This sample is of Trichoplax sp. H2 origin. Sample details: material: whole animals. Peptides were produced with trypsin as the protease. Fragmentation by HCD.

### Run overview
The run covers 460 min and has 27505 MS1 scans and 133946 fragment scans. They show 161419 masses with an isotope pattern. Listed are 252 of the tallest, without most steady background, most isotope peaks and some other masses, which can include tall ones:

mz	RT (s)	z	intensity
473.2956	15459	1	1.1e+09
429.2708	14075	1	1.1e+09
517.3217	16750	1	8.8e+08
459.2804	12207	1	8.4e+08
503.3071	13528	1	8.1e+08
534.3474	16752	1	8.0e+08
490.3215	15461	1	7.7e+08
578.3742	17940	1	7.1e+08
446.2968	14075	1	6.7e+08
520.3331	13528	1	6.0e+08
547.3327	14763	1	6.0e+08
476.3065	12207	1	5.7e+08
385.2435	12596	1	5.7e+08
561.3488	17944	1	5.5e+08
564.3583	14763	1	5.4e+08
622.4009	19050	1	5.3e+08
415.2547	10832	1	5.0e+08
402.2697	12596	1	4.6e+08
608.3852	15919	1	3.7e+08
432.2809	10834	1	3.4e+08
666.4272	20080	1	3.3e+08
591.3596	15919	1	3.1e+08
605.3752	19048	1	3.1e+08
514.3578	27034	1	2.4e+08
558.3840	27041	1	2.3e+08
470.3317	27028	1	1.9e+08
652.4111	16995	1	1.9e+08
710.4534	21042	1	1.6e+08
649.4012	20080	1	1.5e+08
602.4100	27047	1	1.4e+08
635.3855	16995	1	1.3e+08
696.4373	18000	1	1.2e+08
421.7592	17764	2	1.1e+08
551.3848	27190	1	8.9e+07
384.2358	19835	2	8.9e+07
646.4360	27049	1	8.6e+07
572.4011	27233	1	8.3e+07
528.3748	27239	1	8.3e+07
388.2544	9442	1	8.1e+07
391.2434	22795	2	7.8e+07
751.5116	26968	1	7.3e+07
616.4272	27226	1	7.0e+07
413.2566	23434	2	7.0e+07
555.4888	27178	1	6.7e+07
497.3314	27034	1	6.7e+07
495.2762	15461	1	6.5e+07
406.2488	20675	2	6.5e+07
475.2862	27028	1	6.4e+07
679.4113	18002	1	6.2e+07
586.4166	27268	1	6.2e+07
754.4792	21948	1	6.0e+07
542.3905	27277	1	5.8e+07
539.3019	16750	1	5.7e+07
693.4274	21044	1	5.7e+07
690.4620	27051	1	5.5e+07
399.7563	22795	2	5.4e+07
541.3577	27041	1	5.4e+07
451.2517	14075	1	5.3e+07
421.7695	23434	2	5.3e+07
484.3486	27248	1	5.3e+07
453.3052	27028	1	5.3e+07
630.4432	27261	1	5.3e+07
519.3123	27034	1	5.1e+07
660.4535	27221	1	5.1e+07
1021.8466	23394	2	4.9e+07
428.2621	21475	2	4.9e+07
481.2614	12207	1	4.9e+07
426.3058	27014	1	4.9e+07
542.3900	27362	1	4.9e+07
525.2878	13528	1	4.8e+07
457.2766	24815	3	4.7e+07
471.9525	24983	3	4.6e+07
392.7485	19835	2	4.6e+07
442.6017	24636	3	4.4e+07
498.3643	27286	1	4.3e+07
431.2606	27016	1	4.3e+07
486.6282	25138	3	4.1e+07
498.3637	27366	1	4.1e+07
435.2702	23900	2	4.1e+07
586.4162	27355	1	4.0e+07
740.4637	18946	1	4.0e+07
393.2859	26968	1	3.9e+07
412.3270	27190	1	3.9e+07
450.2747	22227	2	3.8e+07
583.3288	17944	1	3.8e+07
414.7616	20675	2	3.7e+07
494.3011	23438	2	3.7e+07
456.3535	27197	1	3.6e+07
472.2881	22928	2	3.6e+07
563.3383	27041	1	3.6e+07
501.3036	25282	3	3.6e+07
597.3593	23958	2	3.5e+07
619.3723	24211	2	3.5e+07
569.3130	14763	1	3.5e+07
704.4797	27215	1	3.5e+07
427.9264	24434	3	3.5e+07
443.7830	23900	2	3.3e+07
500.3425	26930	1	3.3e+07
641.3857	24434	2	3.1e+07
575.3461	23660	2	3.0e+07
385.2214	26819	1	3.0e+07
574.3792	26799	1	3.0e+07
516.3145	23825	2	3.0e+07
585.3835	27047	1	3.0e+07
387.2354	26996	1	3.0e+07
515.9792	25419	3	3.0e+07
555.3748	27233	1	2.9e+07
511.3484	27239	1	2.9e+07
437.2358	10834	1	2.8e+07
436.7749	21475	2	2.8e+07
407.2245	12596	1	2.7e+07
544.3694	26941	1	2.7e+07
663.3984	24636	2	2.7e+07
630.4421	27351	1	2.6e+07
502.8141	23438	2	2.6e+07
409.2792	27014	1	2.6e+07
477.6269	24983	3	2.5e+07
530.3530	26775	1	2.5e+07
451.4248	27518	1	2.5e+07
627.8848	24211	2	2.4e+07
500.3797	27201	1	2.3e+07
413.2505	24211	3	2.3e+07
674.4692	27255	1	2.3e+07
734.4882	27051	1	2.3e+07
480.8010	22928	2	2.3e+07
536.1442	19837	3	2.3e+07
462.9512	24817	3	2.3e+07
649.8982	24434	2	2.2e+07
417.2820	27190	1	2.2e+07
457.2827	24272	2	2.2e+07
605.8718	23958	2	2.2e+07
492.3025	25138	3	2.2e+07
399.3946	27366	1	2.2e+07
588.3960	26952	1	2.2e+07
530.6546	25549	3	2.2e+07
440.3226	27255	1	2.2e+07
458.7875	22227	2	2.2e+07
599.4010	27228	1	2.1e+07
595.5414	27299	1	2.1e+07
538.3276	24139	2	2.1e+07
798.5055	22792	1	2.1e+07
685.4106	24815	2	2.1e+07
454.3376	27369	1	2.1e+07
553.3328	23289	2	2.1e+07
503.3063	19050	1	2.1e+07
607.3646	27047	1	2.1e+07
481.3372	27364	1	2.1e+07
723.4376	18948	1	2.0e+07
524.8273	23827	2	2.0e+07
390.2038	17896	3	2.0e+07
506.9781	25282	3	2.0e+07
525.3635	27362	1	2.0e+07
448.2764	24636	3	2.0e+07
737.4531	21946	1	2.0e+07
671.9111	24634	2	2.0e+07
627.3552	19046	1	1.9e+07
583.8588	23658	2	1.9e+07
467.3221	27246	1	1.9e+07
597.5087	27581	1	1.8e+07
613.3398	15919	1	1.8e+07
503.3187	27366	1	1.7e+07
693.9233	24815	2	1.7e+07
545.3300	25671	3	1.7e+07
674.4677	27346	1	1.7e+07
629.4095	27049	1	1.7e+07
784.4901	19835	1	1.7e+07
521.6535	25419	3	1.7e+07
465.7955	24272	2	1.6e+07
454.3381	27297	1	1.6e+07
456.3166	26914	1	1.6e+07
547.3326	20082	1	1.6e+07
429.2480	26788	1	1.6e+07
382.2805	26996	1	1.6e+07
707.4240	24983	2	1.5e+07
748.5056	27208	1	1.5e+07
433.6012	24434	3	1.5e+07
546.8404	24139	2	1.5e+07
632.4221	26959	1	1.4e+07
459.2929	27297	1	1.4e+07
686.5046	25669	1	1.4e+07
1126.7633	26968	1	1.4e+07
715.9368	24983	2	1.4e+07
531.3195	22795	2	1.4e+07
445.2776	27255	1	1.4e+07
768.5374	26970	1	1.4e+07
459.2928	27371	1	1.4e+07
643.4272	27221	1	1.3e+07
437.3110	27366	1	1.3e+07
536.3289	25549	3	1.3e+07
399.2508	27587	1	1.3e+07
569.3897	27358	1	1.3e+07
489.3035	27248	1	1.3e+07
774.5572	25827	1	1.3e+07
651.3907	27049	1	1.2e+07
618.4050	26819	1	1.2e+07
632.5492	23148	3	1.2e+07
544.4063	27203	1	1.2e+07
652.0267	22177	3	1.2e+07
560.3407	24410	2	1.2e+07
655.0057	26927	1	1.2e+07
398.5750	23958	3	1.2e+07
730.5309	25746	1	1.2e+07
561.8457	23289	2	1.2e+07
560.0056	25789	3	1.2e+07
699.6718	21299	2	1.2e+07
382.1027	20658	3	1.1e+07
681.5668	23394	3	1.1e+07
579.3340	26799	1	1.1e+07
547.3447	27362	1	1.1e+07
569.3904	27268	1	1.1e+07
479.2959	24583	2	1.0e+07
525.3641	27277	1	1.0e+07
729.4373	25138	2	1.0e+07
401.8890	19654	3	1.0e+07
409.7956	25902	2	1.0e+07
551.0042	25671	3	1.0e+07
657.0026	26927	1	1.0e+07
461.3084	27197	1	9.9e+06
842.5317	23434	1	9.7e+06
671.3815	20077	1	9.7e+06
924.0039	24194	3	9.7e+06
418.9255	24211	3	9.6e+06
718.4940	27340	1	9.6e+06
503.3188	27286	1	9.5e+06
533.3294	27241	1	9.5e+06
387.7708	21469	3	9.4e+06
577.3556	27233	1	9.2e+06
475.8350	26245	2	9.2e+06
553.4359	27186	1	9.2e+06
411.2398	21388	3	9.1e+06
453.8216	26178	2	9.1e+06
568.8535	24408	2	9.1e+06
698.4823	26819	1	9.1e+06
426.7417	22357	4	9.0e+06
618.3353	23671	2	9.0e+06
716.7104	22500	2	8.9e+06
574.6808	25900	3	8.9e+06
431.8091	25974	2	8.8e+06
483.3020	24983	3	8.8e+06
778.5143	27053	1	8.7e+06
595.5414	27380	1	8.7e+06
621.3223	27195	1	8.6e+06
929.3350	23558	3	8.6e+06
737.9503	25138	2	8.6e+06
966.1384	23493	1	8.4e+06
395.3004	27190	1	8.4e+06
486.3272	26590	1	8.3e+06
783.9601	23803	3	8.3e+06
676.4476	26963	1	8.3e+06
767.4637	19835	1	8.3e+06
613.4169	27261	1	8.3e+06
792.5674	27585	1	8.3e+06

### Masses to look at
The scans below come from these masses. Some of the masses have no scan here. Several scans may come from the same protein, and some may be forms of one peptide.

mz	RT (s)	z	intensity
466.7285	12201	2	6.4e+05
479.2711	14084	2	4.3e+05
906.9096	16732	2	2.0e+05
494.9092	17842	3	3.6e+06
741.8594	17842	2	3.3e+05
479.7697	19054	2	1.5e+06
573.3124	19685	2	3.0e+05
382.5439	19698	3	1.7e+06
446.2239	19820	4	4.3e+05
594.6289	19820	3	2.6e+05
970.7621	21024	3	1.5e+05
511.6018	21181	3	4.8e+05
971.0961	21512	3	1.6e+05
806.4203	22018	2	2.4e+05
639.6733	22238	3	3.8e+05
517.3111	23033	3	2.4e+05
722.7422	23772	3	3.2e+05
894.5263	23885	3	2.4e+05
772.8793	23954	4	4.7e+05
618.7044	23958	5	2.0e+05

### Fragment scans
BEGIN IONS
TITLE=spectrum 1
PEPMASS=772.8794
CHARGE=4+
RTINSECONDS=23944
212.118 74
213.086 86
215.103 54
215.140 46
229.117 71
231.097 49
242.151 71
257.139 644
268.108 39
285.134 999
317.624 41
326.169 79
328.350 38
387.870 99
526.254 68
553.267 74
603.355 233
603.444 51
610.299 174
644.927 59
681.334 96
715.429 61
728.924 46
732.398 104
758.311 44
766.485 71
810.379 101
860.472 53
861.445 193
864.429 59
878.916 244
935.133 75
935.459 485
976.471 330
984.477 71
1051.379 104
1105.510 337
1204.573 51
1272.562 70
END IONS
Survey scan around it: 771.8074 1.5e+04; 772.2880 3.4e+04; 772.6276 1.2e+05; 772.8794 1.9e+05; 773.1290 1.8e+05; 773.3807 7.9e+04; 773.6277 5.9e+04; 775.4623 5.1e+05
Proposed peptide: HFPDLAEEAFDKQIDLIEDEESNVRK via the M+1 peak - 0.99
Identified fragments:
| m/z | ion |
|---|---|
| 603.36 | y5 |
| 732.40 | y6 +E |
| 861.45 | y7 +E |
| 976.47 | y8 +D |
| 1105.51 | y9 +E |
| 553.27 | y9++ |
| 864.43 | y22+++ |
| 935.13 | y24+++ +PD |
| 285.13 | b2 +HF |
| 610.30 | b5 +PDL |
| 681.33 | b6 +A |
| 810.38 | b7 +E |
| 1272.56 | b11 |
| 878.92 | b15++ |
| 935.46 | b16++ +L |
| 257.14 | a2 |
| 213.09 | internal-PD |
| 229.12 | internal-DL |
| 242.15 | internal-QI |
| 326.17 | internal-PDL |
| 526.25 | internal-PDLAE |

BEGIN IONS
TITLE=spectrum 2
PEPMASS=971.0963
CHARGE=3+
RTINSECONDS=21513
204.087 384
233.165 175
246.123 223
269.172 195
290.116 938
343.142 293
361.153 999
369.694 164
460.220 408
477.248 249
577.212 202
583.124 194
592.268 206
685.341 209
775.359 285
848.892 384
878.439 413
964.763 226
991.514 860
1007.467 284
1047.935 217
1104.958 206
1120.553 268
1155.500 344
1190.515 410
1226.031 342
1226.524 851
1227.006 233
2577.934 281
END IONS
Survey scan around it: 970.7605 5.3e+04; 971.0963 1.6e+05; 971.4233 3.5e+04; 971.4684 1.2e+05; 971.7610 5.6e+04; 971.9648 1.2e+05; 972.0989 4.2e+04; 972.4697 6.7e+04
Proposed peptide: TGMAVAATLC[Carbamidomethyl]INDEGDM[Oxidation]HGVSTADC[Carbamidomethyl]AVK via the M+1 peak - 0.90
Identified fragments:
| m/z | ion |
|---|---|
| 477.25 | y4 |
| 592.27 | y5 +D |
| 1007.47 | y10 |
| 1047.94 | y19++ |
| 1190.52 | y22++ +ATL |
| 1226.03 | y23++ +A |
| 290.12 | b3 +TGM |
| 361.15 | b4 +A |
| 460.22 | b5 +V |
| 343.14 | b4-H2O |
| 685.34 | b8-H2O |
| 964.76 | precursor-H2O+++ |
| 1226.52 | y23++ iso1 |

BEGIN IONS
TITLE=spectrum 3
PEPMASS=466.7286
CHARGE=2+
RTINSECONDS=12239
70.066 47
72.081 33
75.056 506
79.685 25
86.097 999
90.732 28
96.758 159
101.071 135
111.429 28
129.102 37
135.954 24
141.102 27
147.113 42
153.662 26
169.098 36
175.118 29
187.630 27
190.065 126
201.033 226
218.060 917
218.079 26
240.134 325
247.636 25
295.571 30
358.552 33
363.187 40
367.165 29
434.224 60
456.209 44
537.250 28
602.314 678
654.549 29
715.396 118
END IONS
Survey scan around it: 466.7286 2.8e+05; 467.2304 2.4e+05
Proposed peptide: GC[Carbamidomethyl]LPAASEK - 0.99
Identified fragments:
| m/z | ion |
|---|---|
| 147.11 | y1 +K |
| 363.19 | y3 +SE |
| 434.22 | y4 +A |
| 602.31 | y6 +PA |
| 715.40 | y7 +L |
| 218.06 | b2 +GC[Carbamidomethyl] |
| 129.10 | y1-H2O |
| 190.07 | a2 |
| 141.10 | internal-PA-CO |
| 169.10 | internal-PA |
| 240.13 | internal-PAA |
| 456.21 | internal-PAASE |
| 70.07 | immonium P |
| 86.10 | immonium L/I |

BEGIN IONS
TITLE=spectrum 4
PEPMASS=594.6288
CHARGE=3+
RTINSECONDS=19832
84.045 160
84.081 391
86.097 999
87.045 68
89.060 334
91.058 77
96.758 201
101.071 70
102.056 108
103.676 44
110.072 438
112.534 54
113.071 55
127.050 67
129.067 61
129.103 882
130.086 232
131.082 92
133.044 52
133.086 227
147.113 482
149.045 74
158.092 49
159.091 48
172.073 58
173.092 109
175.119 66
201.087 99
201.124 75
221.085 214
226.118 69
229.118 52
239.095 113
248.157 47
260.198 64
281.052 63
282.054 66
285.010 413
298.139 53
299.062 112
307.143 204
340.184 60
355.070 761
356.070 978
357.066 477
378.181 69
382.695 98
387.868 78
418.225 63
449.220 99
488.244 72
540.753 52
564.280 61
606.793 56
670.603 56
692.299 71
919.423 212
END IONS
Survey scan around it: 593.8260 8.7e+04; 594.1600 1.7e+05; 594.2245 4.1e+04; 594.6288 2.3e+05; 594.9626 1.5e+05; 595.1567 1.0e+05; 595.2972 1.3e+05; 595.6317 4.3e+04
Proposed peptide: GNKAAQHGVGAVNEAAC[Carbamidomethyl]K - 0.99
Identified fragments:
| m/z | ion |
|---|---|
| 147.11 | y1 +K |
| 307.14 | y2 +C[Carbamidomethyl] |
| 378.18 | y3 +A |
| 449.22 | y4 +A |
| 692.30 | y6 +NE |
| 919.42 | y9 +GAV |
| 606.79 | y12++ +HGV |
| 172.07 | b2 +GN |
| 382.70 | b8++ |
| 129.10 | y1-H2O |
| 130.09 | y1-NH3 |
| 84.05 | immonium E-H2O |
| 84.08 | immonium K-NH3 |
| 101.07 | immonium Q |
| 102.06 | immonium E |
| 110.07 | immonium H |
| 133.04 | immonium C(cam) |

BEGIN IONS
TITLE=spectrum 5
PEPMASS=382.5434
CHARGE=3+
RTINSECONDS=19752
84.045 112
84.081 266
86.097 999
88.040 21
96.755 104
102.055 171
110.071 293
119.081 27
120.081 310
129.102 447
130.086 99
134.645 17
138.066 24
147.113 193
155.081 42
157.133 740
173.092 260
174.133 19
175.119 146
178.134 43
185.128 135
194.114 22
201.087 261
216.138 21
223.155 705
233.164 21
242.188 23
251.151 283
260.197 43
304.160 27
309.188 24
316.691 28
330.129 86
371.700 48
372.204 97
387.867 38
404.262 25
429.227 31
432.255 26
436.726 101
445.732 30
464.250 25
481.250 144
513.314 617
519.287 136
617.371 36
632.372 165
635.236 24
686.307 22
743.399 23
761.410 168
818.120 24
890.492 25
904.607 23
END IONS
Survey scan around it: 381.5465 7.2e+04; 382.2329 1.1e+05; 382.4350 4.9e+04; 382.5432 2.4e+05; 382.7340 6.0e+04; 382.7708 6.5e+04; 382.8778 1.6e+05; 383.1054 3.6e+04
Proposed peptide: AIAEELSKER - 0.99
Identified fragments:
| m/z | ion |
|---|---|
| 175.12 | y1 +R |
| 304.16 | y2 +E |
| 432.26 | y3 +K |
| 519.29 | y4 +S |
| 632.37 | y5 +L |
| 316.69 | y5++ |
| 761.41 | y6 +E |
| 445.73 | y7++ +E |
| 481.25 | y8++ +A |
| 185.13 | b2 +AI |
| 743.40 | y6-H2O |
| 372.20 | y6-H2O++ |
| 436.73 | y7-H2O++ |
| 157.13 | a2 |
| 330.13 | internal-AEE |
| 84.05 | immonium E-H2O |
| 84.08 | immonium K-NH3 |
| 86.10 | immonium L/I |
| 102.06 | immonium E |

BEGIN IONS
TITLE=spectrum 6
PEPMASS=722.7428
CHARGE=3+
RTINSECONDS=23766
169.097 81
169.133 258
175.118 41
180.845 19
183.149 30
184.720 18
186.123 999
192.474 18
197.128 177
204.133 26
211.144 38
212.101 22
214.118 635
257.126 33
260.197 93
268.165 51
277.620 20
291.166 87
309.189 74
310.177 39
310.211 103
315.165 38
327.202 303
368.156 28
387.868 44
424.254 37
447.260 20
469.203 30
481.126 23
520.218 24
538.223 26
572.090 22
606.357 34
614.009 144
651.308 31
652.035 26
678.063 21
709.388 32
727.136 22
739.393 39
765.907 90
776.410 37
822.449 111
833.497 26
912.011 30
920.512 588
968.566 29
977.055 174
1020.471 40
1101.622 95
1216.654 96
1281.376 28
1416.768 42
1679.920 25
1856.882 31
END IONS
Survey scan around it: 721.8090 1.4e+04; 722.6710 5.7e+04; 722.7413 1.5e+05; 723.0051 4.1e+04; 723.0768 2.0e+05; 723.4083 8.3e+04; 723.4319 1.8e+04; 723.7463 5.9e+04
Proposed peptide: NVLPVLNSIDGEGERLSILK - 0.90
Identified fragments:
| m/z | ion |
|---|---|
| 260.20 | y2 +LK |
| 1101.62 | y10 |
| 1216.65 | y11 +D |
| 1416.77 | y13 +SI |
| 765.91 | y14++ +N |
| 822.45 | y15++ +L |
| 920.51 | y17++ +PV |
| 614.01 | y17+++ |
| 977.06 | y18++ +L |
| 214.12 | b2 +NV |
| 327.20 | b3 +L |
| 424.25 | b4 +P |
| 309.19 | b3-H2O |
| 310.18 | b3-NH3 |
| 186.12 | a2 |
| 169.13 | internal-PV-CO |
| 183.15 | internal-LP-CO |
| 197.13 | internal-PV |
| 211.14 | internal-LP |
| 310.21 | internal-VLP |
| 315.17 | internal-LNS |

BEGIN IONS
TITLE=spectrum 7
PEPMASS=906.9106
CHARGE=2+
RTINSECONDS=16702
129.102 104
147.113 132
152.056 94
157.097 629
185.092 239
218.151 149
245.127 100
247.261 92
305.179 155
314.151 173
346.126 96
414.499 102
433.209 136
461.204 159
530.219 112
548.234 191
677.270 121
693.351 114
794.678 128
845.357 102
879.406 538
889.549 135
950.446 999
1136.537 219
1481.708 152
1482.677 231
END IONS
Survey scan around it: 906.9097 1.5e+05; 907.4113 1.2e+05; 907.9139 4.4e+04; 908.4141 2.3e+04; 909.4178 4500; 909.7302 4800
Proposed peptide: SPFTDESVAGEESTASAK - 0.99
Identified fragments:
| m/z | ion |
|---|---|
| 147.11 | y1 +K |
| 218.15 | y2 +A |
| 305.18 | y3 +S |
| 693.35 | y7 |
| 879.41 | y9 +GE |
| 950.45 | y10 +A |
| 1136.54 | y12 +SV |
| 185.09 | b2 +SP |
| 433.21 | b4 +FT |
| 548.23 | b5 +D |
| 677.27 | b6 +E |
| 129.10 | y1-H2O |
| 314.15 | b3-H2O |
| 530.22 | b5-H2O |
| 845.36 | b8-H2O |
| 157.10 | a2 |
| 245.13 | internal-PF |
| 346.13 | internal-TDE |
| 461.20 | internal-PFTD |

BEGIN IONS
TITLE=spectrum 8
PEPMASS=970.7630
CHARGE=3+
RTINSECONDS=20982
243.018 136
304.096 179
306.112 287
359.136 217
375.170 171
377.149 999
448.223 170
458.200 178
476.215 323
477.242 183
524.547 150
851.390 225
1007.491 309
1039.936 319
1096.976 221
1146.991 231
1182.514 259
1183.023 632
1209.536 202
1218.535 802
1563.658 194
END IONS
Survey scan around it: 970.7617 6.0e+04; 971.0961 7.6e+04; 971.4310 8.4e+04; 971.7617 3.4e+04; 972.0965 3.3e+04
Proposed peptide: TGM[Oxidation]AVAATLC[Carbamidomethyl]INDEGDMHGVSTADC[Carbamidomethyl]AVK - 0.90
Identified fragments:
| m/z | ion |
|---|---|
| 477.24 | y4 |
| 851.39 | y8 |
| 1007.49 | y10 +GV |
| 1039.94 | y19++ |
| 1146.99 | y21++ +TL |
| 1182.51 | y22++ +A |
| 306.11 | b3 +TGM[Oxidation] |
| 377.15 | b4 +A |
| 476.22 | b5 +V |
| 1209.54 | y23-NH3++ |
| 359.14 | b4-H2O |
| 458.20 | b5-H2O |
| 448.22 | a5 |
| 304.10 | internal-GDM |
| 375.17 | internal-TLC[Carbamidomethyl] |
| 1183.02 | y22++ iso1 |

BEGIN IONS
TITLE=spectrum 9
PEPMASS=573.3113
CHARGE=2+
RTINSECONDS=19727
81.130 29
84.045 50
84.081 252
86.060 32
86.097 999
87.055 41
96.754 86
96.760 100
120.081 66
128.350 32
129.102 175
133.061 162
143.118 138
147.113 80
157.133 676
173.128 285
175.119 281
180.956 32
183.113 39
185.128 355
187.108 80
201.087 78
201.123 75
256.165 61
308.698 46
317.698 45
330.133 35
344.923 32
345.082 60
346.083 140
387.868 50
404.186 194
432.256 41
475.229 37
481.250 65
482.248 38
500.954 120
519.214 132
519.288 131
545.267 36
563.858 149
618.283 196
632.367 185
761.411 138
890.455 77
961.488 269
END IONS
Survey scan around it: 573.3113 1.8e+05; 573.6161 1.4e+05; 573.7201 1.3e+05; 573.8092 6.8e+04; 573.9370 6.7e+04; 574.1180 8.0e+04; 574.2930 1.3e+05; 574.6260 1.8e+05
The same neutral mass as scan 5, in a different charge state and at about the same time. Recurring here: that scan's b2, y1, y3, y4, y5, y6 and y8++.
Proposed peptide: AIAEELSKER - 0.99
Identified fragments:
| m/z | ion |
|---|---|
| 175.12 | y1 +R |
| 432.26 | y3 +KE |
| 519.29 | y4 +S |
| 632.37 | y5 +L |
| 761.41 | y6 +E |
| 890.46 | y7 +E |
| 961.49 | y8 +A |
| 481.25 | y8++ |
| 185.13 | b2 +AI |
| 256.17 | b3 +A |
| 157.13 | a2 |
| 173.13 | internal-LS-CO |
| 183.11 | internal-LS-H2O |
| 201.09 | internal-AE |
| 201.12 | internal-LS |
| 84.05 | immonium E-H2O |
| 84.08 | immonium K-NH3 |
| 86.10 | immonium L/I |

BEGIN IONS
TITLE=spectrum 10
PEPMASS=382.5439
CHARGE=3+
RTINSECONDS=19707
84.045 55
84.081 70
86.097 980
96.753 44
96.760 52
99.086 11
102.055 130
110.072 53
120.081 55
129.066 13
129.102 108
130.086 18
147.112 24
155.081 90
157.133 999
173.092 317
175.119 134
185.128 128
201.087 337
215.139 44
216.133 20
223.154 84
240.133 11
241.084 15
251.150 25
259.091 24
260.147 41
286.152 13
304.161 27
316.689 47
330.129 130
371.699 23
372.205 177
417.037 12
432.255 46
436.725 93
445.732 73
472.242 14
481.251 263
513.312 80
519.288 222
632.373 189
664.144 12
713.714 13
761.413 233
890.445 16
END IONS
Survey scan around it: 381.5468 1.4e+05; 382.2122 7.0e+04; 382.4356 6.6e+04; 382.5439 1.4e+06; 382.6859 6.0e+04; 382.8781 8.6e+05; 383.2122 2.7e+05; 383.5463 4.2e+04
The same precursor as scan 5. Shared peaks include that scan's y2, y3, y4, y5, y5++, y6, y7++ and y8++.
Proposed peptide: AIAEELSKER - 0.99
Identified fragments:
| m/z | ion |
|---|---|
| 175.12 | y1 +R |
| 304.16 | y2 +E |
| 432.26 | y3 +K |
| 519.29 | y4 +S |
| 260.15 | y4++ |
| 632.37 | y5 +L |
| 316.69 | y5++ |
| 761.41 | y6 +E |
| 445.73 | y7++ +E |
| 481.25 | y8++ +A |
| 185.13 | b2 +AI |
| 286.15 | y2-H2O |
| 372.21 | y6-H2O++ |
| 436.73 | y7-H2O++ |
| 472.24 | y8-H2O++ |
| 157.13 | a2 |
| 173.09 | internal-AE-CO |
| 201.09 | internal-AE |
| 216.13 | internal-SK |
| 259.09 | internal-EE |
| 330.13 | internal-AEE |
| 84.05 | immonium E-H2O |
| 84.08 | immonium K-NH3 |
| 86.10 | immonium L/I |
| 102.06 | immonium E |

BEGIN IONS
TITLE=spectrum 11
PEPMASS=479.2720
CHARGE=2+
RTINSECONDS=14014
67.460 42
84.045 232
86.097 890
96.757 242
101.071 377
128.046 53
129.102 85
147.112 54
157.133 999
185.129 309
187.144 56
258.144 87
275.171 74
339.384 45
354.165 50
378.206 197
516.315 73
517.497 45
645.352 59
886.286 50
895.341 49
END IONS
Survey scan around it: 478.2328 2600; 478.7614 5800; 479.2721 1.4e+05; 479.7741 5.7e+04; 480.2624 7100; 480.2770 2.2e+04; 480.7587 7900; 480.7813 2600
Proposed peptide: ALQELQQK - 0.99
Identified fragments:
| m/z | ion |
|---|---|
| 147.11 | y1 +K |
| 275.17 | y2 +Q |
| 516.32 | y4 +LQ |
| 645.35 | y5 +E |
| 185.13 | b2 +AL |
| 129.10 | y1-H2O |
| 258.14 | y2-NH3 |
| 378.21 | y6-H2O++ |
| 157.13 | a2 |
| 84.05 | immonium E-H2O |
| 86.10 | immonium L/I |
| 101.07 | immonium Q |

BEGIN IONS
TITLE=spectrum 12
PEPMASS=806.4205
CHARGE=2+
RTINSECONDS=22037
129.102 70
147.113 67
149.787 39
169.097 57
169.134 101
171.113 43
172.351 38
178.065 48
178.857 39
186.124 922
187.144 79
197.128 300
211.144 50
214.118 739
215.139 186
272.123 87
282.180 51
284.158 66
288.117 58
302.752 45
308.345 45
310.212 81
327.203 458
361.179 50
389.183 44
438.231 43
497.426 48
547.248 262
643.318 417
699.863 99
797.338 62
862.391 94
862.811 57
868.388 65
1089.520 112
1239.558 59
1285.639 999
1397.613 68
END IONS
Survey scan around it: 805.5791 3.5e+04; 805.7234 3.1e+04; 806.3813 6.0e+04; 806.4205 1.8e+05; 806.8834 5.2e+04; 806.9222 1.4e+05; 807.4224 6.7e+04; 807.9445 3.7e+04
Compared with scan 6, this peptide measures about 554.38 Da lighter. Recurring here: scan 6's b2 and b3. Moved by the same mass, divided by the ion's charge: that scan's y10 to 547.25 (y5 here), y13 to 862.39 (y8 here), y17++ to 643.32 (y12++ here), y18++ to 699.86 (y13++ here).
Proposed peptide: NVLPVLNSIDGEGER - 0.90
Identified fragments:
| m/z | ion |
|---|---|
| 361.18 | y3 +GER |
| 547.25 | y5 +GE |
| 862.39 | y8 +SID |
| 1089.52 | y10 +LN |
| 1285.64 | y12 +PV |
| 643.32 | y12++ |
| 699.86 | y13++ +L |
| 214.12 | b2 +NV |
| 327.20 | b3 +L |
| 186.12 | a2 |
| 169.13 | internal-PV-CO |
| 197.13 | internal-PV |
| 211.14 | internal-LP |
| 310.21 | internal-VLP |

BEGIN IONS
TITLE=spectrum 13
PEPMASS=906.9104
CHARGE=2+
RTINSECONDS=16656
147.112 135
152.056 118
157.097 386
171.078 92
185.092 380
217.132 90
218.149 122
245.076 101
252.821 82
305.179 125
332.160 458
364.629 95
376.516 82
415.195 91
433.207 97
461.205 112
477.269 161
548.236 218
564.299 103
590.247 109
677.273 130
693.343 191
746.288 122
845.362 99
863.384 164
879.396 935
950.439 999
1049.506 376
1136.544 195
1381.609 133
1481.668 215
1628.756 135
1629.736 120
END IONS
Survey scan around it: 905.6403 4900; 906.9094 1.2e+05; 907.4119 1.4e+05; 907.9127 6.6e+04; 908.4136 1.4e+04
The same precursor as scan 7. Shared peaks include scan 7's b6, y1, y2, y3, y7, y9, y10 and y12.
Proposed peptide: SPFTDESVAGEESTASAK - 0.99
Identified fragments:
| m/z | ion |
|---|---|
| 147.11 | y1 +K |
| 218.15 | y2 +A |
| 305.18 | y3 +S |
| 477.27 | y5 +TA |
| 564.30 | y6 +S |
| 693.34 | y7 +E |
| 879.40 | y9 +GE |
| 950.44 | y10 +A |
| 1049.51 | y11 +V |
| 1136.54 | y12 +S |
| 1481.67 | y15 +TDE |
| 1628.76 | y16 +F |
| 185.09 | b2 +SP |
| 332.16 | b3 +F |
| 433.21 | b4 +T |
| 548.24 | b5 +D |
| 677.27 | b6 +E |
| 863.38 | b8 +SV |
| 415.20 | b4-H2O |
| 746.29 | b7-H2O |
| 845.36 | b8-H2O |
| 157.10 | a2 |
| 245.08 | internal-DE |
| 461.21 | internal-PFTD |
| 590.25 | internal-PFTDE |

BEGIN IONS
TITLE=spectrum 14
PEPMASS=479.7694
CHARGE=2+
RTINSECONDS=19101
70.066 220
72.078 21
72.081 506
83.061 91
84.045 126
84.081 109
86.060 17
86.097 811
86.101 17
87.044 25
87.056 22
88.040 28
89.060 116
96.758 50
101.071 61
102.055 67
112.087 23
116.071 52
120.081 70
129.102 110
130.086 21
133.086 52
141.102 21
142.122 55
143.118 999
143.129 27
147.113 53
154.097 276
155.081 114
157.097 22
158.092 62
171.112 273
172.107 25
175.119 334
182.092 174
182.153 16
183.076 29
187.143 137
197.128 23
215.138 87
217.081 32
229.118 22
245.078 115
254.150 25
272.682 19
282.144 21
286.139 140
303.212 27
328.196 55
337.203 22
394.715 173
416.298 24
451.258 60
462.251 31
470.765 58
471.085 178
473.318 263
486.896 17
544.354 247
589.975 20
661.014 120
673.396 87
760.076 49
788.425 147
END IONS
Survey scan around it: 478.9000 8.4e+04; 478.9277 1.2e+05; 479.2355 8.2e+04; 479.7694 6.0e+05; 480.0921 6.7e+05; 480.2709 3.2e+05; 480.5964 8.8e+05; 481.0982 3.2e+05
Proposed peptide: GLDEAGLKR - 0.99
Identified fragments:
| m/z | ion |
|---|---|
| 175.12 | y1 +R |
| 303.21 | y2 +K |
| 416.30 | y3 +L |
| 473.32 | y4 +G |
| 544.35 | y5 +A |
| 272.68 | y5++ |
| 673.40 | y6 +E |
| 337.20 | y6++ |
| 788.43 | y7 +D |
| 394.72 | y7++ |
| 451.26 | y8++ +L |
| 171.11 | b2 +GL |
| 286.14 | b3 +D |
| 158.09 | y1-NH3 |
| 328.20 | y6-H2O++ |
| 143.12 | a2 |
| 470.77 | precursor-H2O++ |
| 217.08 | internal-DE-CO |
| 229.12 | internal-LD |
| 245.08 | internal-DE |
| 84.05 | immonium E-H2O |
| 84.08 | immonium K-NH3 |
| 86.10 | immonium L/I |
| 88.04 | immonium D |
| 102.06 | immonium E |
| 112.09 | immonium R-NH3 |

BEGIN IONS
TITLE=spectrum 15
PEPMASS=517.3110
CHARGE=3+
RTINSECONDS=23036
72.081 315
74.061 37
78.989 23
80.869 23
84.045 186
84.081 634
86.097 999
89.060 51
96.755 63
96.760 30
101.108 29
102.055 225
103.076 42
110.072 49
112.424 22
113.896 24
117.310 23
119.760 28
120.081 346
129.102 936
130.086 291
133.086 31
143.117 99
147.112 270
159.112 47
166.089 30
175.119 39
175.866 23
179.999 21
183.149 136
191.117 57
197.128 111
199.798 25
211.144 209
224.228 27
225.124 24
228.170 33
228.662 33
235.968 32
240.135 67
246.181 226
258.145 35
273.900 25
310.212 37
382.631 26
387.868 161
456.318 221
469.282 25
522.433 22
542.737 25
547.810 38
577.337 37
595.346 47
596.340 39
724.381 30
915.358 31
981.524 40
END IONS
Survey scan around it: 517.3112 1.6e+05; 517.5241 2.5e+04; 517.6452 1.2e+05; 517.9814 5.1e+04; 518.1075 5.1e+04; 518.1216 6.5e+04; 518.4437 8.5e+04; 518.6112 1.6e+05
Proposed peptide: [Gln->pyro-Glu]-QLEKLEEKIPIVK - 0.99
Identified fragments:
| m/z | ion |
|---|---|
| 147.11 | y1 +K |
| 74.06 | y1++ |
| 246.18 | y2 +V |
| 456.32 | y4 +PI |
| 228.66 | y4++ |
| 225.12 | b2 +[Gln->pyro-Glu]-QL |
| 595.35 | b5 +EKL |
| 724.38 | b6 +E |
| 981.52 | b8 +EK |
| 547.81 | b9++ +I |
| 596.34 | b10++ +P |
| 129.10 | y1-H2O |
| 130.09 | y1-NH3 |
| 228.17 | y2-H2O |
| 469.28 | y8-H2O++ |
| 577.34 | b5-H2O |
| 84.05 | a1 |
| 197.13 | a2 |
| 183.15 | internal-IP-CO |
| 211.14 | internal-IP |
| 240.14 | internal-EK-H2O |
| 258.15 | internal-EK |
| 310.21 | internal-PIV |
| 72.08 | immonium V |
| 84.08 | immonium K-NH3 |
| 86.10 | immonium L/I |
| 101.11 | immonium K |
| 102.06 | immonium E |

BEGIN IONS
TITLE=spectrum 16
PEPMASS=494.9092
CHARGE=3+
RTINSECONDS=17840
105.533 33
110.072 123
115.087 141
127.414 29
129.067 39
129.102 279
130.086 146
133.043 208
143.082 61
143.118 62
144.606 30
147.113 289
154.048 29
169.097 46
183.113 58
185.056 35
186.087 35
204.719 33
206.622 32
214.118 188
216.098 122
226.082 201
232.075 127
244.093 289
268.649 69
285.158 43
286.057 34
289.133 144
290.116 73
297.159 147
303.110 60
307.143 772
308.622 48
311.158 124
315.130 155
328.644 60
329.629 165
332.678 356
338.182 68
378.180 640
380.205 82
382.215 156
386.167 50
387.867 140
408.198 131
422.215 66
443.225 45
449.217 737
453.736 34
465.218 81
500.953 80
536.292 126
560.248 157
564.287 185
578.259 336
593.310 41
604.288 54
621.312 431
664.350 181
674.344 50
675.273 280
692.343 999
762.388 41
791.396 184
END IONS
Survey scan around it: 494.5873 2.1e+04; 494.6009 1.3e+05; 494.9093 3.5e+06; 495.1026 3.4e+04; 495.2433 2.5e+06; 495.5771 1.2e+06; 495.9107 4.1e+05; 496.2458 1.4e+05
Compared with scan 4, this peptide measures about 299.16 Da lighter. Recurring here: scan 4's y1, y2, y3 and y4.
Proposed peptide: AAQHGVGAVNEAAC[Carbamidomethyl]K - 0.99
Identified fragments:
| m/z | ion |
|---|---|
| 147.11 | y1 +K |
| 307.14 | y2 +C[Carbamidomethyl] |
| 378.18 | y3 +A |
| 449.22 | y4 +A |
| 578.26 | y5 +E |
| 143.08 | b2 +AA |
| 408.20 | b4 +QH |
| 465.22 | b5 +G |
| 564.29 | b6 +V |
| 621.31 | b7 +G |
| 311.16 | b7++ |
| 692.34 | b8 +A |
| 129.10 | y1-H2O |
| 130.09 | y1-NH3 |
| 289.13 | y2-H2O |
| 290.12 | y2-NH3 |
| 560.25 | y5-H2O |
| 675.27 | y6-NH3 |
| 604.29 | b7-NH3 |
| 674.34 | b8-H2O |
| 115.09 | a2 |
| 380.21 | a4 |
| 536.29 | a6 |
| 593.31 | a7 |
| 664.35 | a8 |
| 129.07 | internal-GA |
| 214.12 | internal-VN |
| 216.10 | internal-NE-CO |
| 226.08 | internal-NE-H2O |
| 232.08 | internal-AC[Carbamidomethyl] |
| 244.09 | internal-NE |
| 303.11 | internal-AAC[Carbamidomethyl] |
| 315.13 | internal-NEA |
| 386.17 | internal-NEAA |
| 422.22 | internal-QHGV |
| 110.07 | immonium H |
| 133.04 | immonium C(cam) |

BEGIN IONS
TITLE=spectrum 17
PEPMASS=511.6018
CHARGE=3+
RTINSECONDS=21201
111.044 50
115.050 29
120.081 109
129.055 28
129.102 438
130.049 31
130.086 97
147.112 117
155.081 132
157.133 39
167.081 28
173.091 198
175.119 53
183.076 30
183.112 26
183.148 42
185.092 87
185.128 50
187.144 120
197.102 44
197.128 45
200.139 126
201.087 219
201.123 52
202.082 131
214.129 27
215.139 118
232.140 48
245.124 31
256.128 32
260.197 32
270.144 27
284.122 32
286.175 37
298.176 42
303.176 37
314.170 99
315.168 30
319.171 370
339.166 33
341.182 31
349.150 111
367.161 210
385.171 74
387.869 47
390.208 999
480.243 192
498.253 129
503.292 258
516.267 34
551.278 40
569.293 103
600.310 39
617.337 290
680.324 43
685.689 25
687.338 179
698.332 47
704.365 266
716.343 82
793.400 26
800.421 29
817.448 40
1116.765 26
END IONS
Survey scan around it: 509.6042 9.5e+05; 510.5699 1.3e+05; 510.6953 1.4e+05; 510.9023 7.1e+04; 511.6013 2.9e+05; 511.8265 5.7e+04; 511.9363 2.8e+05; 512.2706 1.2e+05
Proposed peptide: EATTLAEISNLAGRS - 0.99
Identified fragments:
| m/z | ion |
|---|---|
| 319.17 | y3 +GRS |
| 390.21 | y4 +A |
| 503.29 | y5 +L |
| 617.34 | y6 +N |
| 704.37 | y7 +S |
| 817.45 | y8 +I |
| 201.09 | b2 +EA |
| 516.27 | b5 +TTL |
| 716.34 | b7 +AE |
| 245.12 | y2-NH3 |
| 600.31 | y6-NH3 |
| 687.34 | y7-NH3 |
| 800.42 | y8-NH3 |
| 183.08 | b2-H2O |
| 284.12 | b3-H2O |
| 385.17 | b4-H2O |
| 498.25 | b5-H2O |
| 569.29 | b6-H2O |
| 698.33 | b7-H2O |
| 173.09 | a2 |
| 157.13 | internal-LA-CO |
| 183.11 | internal-IS-H2O |
| 185.13 | internal-LA |
| 187.14 | internal-TL-CO |
| 197.13 | internal-TL-H2O |
| 201.12 | internal-IS |
| 202.08 | internal-SN |
| 214.13 | internal-GR |
| 215.14 | internal-TL |
| 286.18 | internal-TLA |
| 314.17 | internal-LAE |

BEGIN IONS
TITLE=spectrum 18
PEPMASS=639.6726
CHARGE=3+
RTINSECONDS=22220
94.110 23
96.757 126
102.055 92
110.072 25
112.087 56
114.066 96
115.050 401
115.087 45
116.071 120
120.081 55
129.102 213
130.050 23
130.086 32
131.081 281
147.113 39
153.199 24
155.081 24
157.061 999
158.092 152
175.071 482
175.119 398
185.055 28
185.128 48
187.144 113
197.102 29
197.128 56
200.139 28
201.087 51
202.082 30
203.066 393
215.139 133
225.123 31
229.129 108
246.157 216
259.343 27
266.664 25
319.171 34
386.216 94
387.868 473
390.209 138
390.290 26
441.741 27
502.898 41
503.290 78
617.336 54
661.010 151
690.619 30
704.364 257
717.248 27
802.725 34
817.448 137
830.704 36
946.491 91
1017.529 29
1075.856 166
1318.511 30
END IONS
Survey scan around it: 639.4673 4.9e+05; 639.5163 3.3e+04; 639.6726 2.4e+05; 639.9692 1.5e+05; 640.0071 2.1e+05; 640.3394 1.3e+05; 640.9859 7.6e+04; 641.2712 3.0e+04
Relative to scan 17, this peptide measures about 384.21 Da heavier. The peaks in common include that scan's y3, y4, y5, y6, y7 and y8.
Proposed peptide: QQKEATTLAEISNLAGRS - 0.90
Identified fragments:
| m/z | ion |
|---|---|
| 319.17 | y3 +GRS |
| 390.21 | y4 +A |
| 503.29 | y5 +L |
| 617.34 | y6 +N |
| 704.36 | y7 +S |
| 817.45 | y8 +I |
| 946.49 | y9 +E |
| 1017.53 | y10 +A |
| 441.74 | b8-H2O++ |
| 229.13 | a2 |
| 102.06 | immonium E |
| 112.09 | immonium R-NH3 |

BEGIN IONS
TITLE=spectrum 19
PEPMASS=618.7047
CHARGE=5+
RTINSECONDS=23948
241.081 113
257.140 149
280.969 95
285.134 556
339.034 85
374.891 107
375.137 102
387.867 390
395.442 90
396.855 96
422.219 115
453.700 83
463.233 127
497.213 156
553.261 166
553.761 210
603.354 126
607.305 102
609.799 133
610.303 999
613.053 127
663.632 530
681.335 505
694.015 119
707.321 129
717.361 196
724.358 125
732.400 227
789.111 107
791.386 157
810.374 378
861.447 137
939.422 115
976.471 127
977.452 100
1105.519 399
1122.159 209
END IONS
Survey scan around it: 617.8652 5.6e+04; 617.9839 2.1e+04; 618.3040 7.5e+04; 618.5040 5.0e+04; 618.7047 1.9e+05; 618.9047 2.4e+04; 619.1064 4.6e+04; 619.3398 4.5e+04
Proposed peptide: HFPDLAEEAFDKQIDLIEDEESNVRK via the M+2 peak - 0.90
Identified fragments:
| m/z | ion |
|---|---|
| 603.35 | y5 |
| 732.40 | y6 +E |
| 861.45 | y7 +E |
| 976.47 | y8 +D |
| 1105.52 | y9 +E |
| 553.26 | y9++ |
| 609.80 | y10++ +I |
| 285.13 | b2 +HF |
| 497.21 | b4 +PD |
| 610.30 | b5 +L |
| 681.34 | b6 +A |
| 810.37 | b7 +E |
| 939.42 | b8 +E |
| 422.22 | y7-H2O++ |
| 257.14 | a2 |
| 553.76 | y9++ iso1 |

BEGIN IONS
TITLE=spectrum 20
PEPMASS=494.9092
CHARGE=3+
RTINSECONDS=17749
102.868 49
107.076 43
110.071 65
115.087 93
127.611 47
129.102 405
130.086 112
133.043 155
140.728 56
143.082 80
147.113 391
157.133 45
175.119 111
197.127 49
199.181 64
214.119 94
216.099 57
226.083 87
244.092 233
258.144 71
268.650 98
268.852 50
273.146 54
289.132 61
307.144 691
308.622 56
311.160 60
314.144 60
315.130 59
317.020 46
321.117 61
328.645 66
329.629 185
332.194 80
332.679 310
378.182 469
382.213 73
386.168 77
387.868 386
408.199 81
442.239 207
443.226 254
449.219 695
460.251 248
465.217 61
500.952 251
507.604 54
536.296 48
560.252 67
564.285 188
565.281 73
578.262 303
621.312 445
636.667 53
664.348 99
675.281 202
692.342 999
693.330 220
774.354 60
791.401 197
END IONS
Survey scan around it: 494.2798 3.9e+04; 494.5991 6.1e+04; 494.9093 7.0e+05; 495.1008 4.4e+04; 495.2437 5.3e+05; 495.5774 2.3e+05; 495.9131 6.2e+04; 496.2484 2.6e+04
Same precursor as scan 16, but 2 min earlier. The peaks in common include that scan's b7, b7++, b8, y1, y2, y3, y4 and y5.
Proposed peptide: AAQHGVGAVNEAAC[Carbamidomethyl]K - 0.99
Identified fragments:
| m/z | ion |
|---|---|
| 147.11 | y1 +K |
| 307.14 | y2 +C[Carbamidomethyl] |
| 378.18 | y3 +A |
| 449.22 | y4 +A |
| 578.26 | y5 +E |
| 143.08 | b2 +AA |
| 408.20 | b4 +QH |
| 465.22 | b5 +G |
| 564.29 | b6 +V |
| 621.31 | b7 +G |
| 311.16 | b7++ |
| 692.34 | b8 +A |
| 129.10 | y1-H2O |
| 130.09 | y1-NH3 |
| 289.13 | y2-H2O |
| 560.25 | y5-H2O |
| 675.28 | y6-NH3 |
| 774.35 | y7-NH3 |
| 115.09 | a2 |
| 536.30 | a6 |
| 214.12 | internal-VN |
| 216.10 | internal-NE-CO |
| 226.08 | internal-NE-H2O |
| 244.09 | internal-NE |
| 315.13 | internal-NEA |
| 386.17 | internal-NEAA |
| 110.07 | immonium H |
| 133.04 | immonium C(cam) |

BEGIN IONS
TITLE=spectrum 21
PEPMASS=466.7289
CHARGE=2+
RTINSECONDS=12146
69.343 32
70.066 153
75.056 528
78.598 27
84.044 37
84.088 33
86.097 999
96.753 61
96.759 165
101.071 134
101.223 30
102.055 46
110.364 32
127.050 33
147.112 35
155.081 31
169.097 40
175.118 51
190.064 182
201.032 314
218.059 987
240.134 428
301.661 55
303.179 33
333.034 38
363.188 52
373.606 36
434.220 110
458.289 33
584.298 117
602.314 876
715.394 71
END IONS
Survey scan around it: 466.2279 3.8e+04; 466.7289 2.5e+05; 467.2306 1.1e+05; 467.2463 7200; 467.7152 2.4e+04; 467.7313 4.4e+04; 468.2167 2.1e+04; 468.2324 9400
The same precursor as scan 3, but 2 min earlier. Shared peaks include scan 3's b2, y1, y3, y4, y6 and y7.
Proposed peptide: GC[Carbamidomethyl]LPAASEK - 0.99
Identified fragments:
| m/z | ion |
|---|---|
| 147.11 | y1 +K |
| 363.19 | y3 +SE |
| 434.22 | y4 +A |
| 602.31 | y6 +PA |
| 301.66 | y6++ |
| 715.39 | y7 +L |
| 218.06 | b2 +GC[Carbamidomethyl] |
| 584.30 | y6-H2O |
| 190.06 | a2 |
| 169.10 | internal-PA |
| 240.13 | internal-PAA |
| 70.07 | immonium P |
| 84.04 | immonium E-H2O |
| 86.10 | immonium L/I |
| 102.06 | immonium E |

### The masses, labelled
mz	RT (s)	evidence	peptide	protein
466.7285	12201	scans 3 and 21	GC[Carbamidomethyl]LPAASEK	Hcy-binding domain-containing protein (B3RR62)
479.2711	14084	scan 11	ALQELQQK	40S ribosomal protein S25 (B3RIJ0)
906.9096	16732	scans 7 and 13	SPFTDESVAGEESTASAK	Perilipin (B3RRM2)
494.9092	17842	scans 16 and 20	AAQHGVGAVNEAAC[Carbamidomethyl]K	Hcy-binding domain-containing protein (B3RR62)
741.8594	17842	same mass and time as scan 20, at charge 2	AAQHGVGAVNEAAC[Carbamidomethyl]K	Hcy-binding domain-containing protein (B3RR62)
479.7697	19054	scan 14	GLDEAGLKR	Hcy-binding domain-containing protein (B3RR62)
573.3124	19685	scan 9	AIAEELSKER	Hcy-binding domain-containing protein (B3RR62)
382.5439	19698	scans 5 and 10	AIAEELSKER	Hcy-binding domain-containing protein (B3RR62)
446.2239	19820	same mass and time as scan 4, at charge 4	GNKAAQHGVGAVNEAAC[Carbamidomethyl]K	Hcy-binding domain-containing protein (B3RR62)
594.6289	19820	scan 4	GNKAAQHGVGAVNEAAC[Carbamidomethyl]K	Hcy-binding domain-containing protein (B3RR62)
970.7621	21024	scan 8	TGM[Oxidation]AVAATLC[Carbamidomethyl]INDEGDMHGVSTADC[Carbamidomethyl]AVK	Hcy-binding domain-containing protein (B3RR62)
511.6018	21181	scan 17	EATTLAEISNLAGRS	Hcy-binding domain-containing protein (B3RR62)
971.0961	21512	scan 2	TGMAVAATLC[Carbamidomethyl]INDEGDM[Oxidation]HGVSTADC[Carbamidomethyl]AVK via the M+1 peak	Hcy-binding domain-containing protein (B3RR62)
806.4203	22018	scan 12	NVLPVLNSIDGEGER	Apoptosis inhibitor 5 (B3SDJ2)
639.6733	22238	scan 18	QQKEATTLAEISNLAGRS	Hcy-binding domain-containing protein (B3RR62)
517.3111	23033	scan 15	[Gln->pyro-Glu]-QLEKLEEKIPIVK	Perilipin (B3RRM2)
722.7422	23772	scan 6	NVLPVLNSIDGEGERLSILK	Apoptosis inhibitor 5 (B3SDJ2)
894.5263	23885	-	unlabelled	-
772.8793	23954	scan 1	HFPDLAEEAFDKQIDLIEDEESNVRK via the M+1 peak	Apoptosis inhibitor 5 (B3SDJ2)
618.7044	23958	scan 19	HFPDLAEEAFDKQIDLIEDEESNVRK via the M+2 peak	Apoptosis inhibitor 5 (B3SDJ2)

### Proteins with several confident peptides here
- Scans 1, 6, 12 and 19: 3 peptides of Apoptosis inhibitor 5 (TRIADDRAFT_62351, B3SDJ2, Trichoplax adhaerens). These scans cover residues 57-82 and 242-261 of its 475 residues.
- Scans 2, 3, 4, 5, 8, 9, 10, 14, 16, 17, 18, 20 and 21: 8 peptides of Hcy-binding domain-containing protein (TRIADDRAFT_63716, B3RR62, Trichoplax adhaerens). These scans cover residues 128-145, 217-244, 274-282, 349-367 and 424-441 of its 441 residues.
- Scans 7, 13 and 15: 2 peptides of Perilipin (TRIADDRAFT_54291, B3RRM2, Trichoplax adhaerens). These scans cover residues 79-91 and 228-245 of its 281 residues.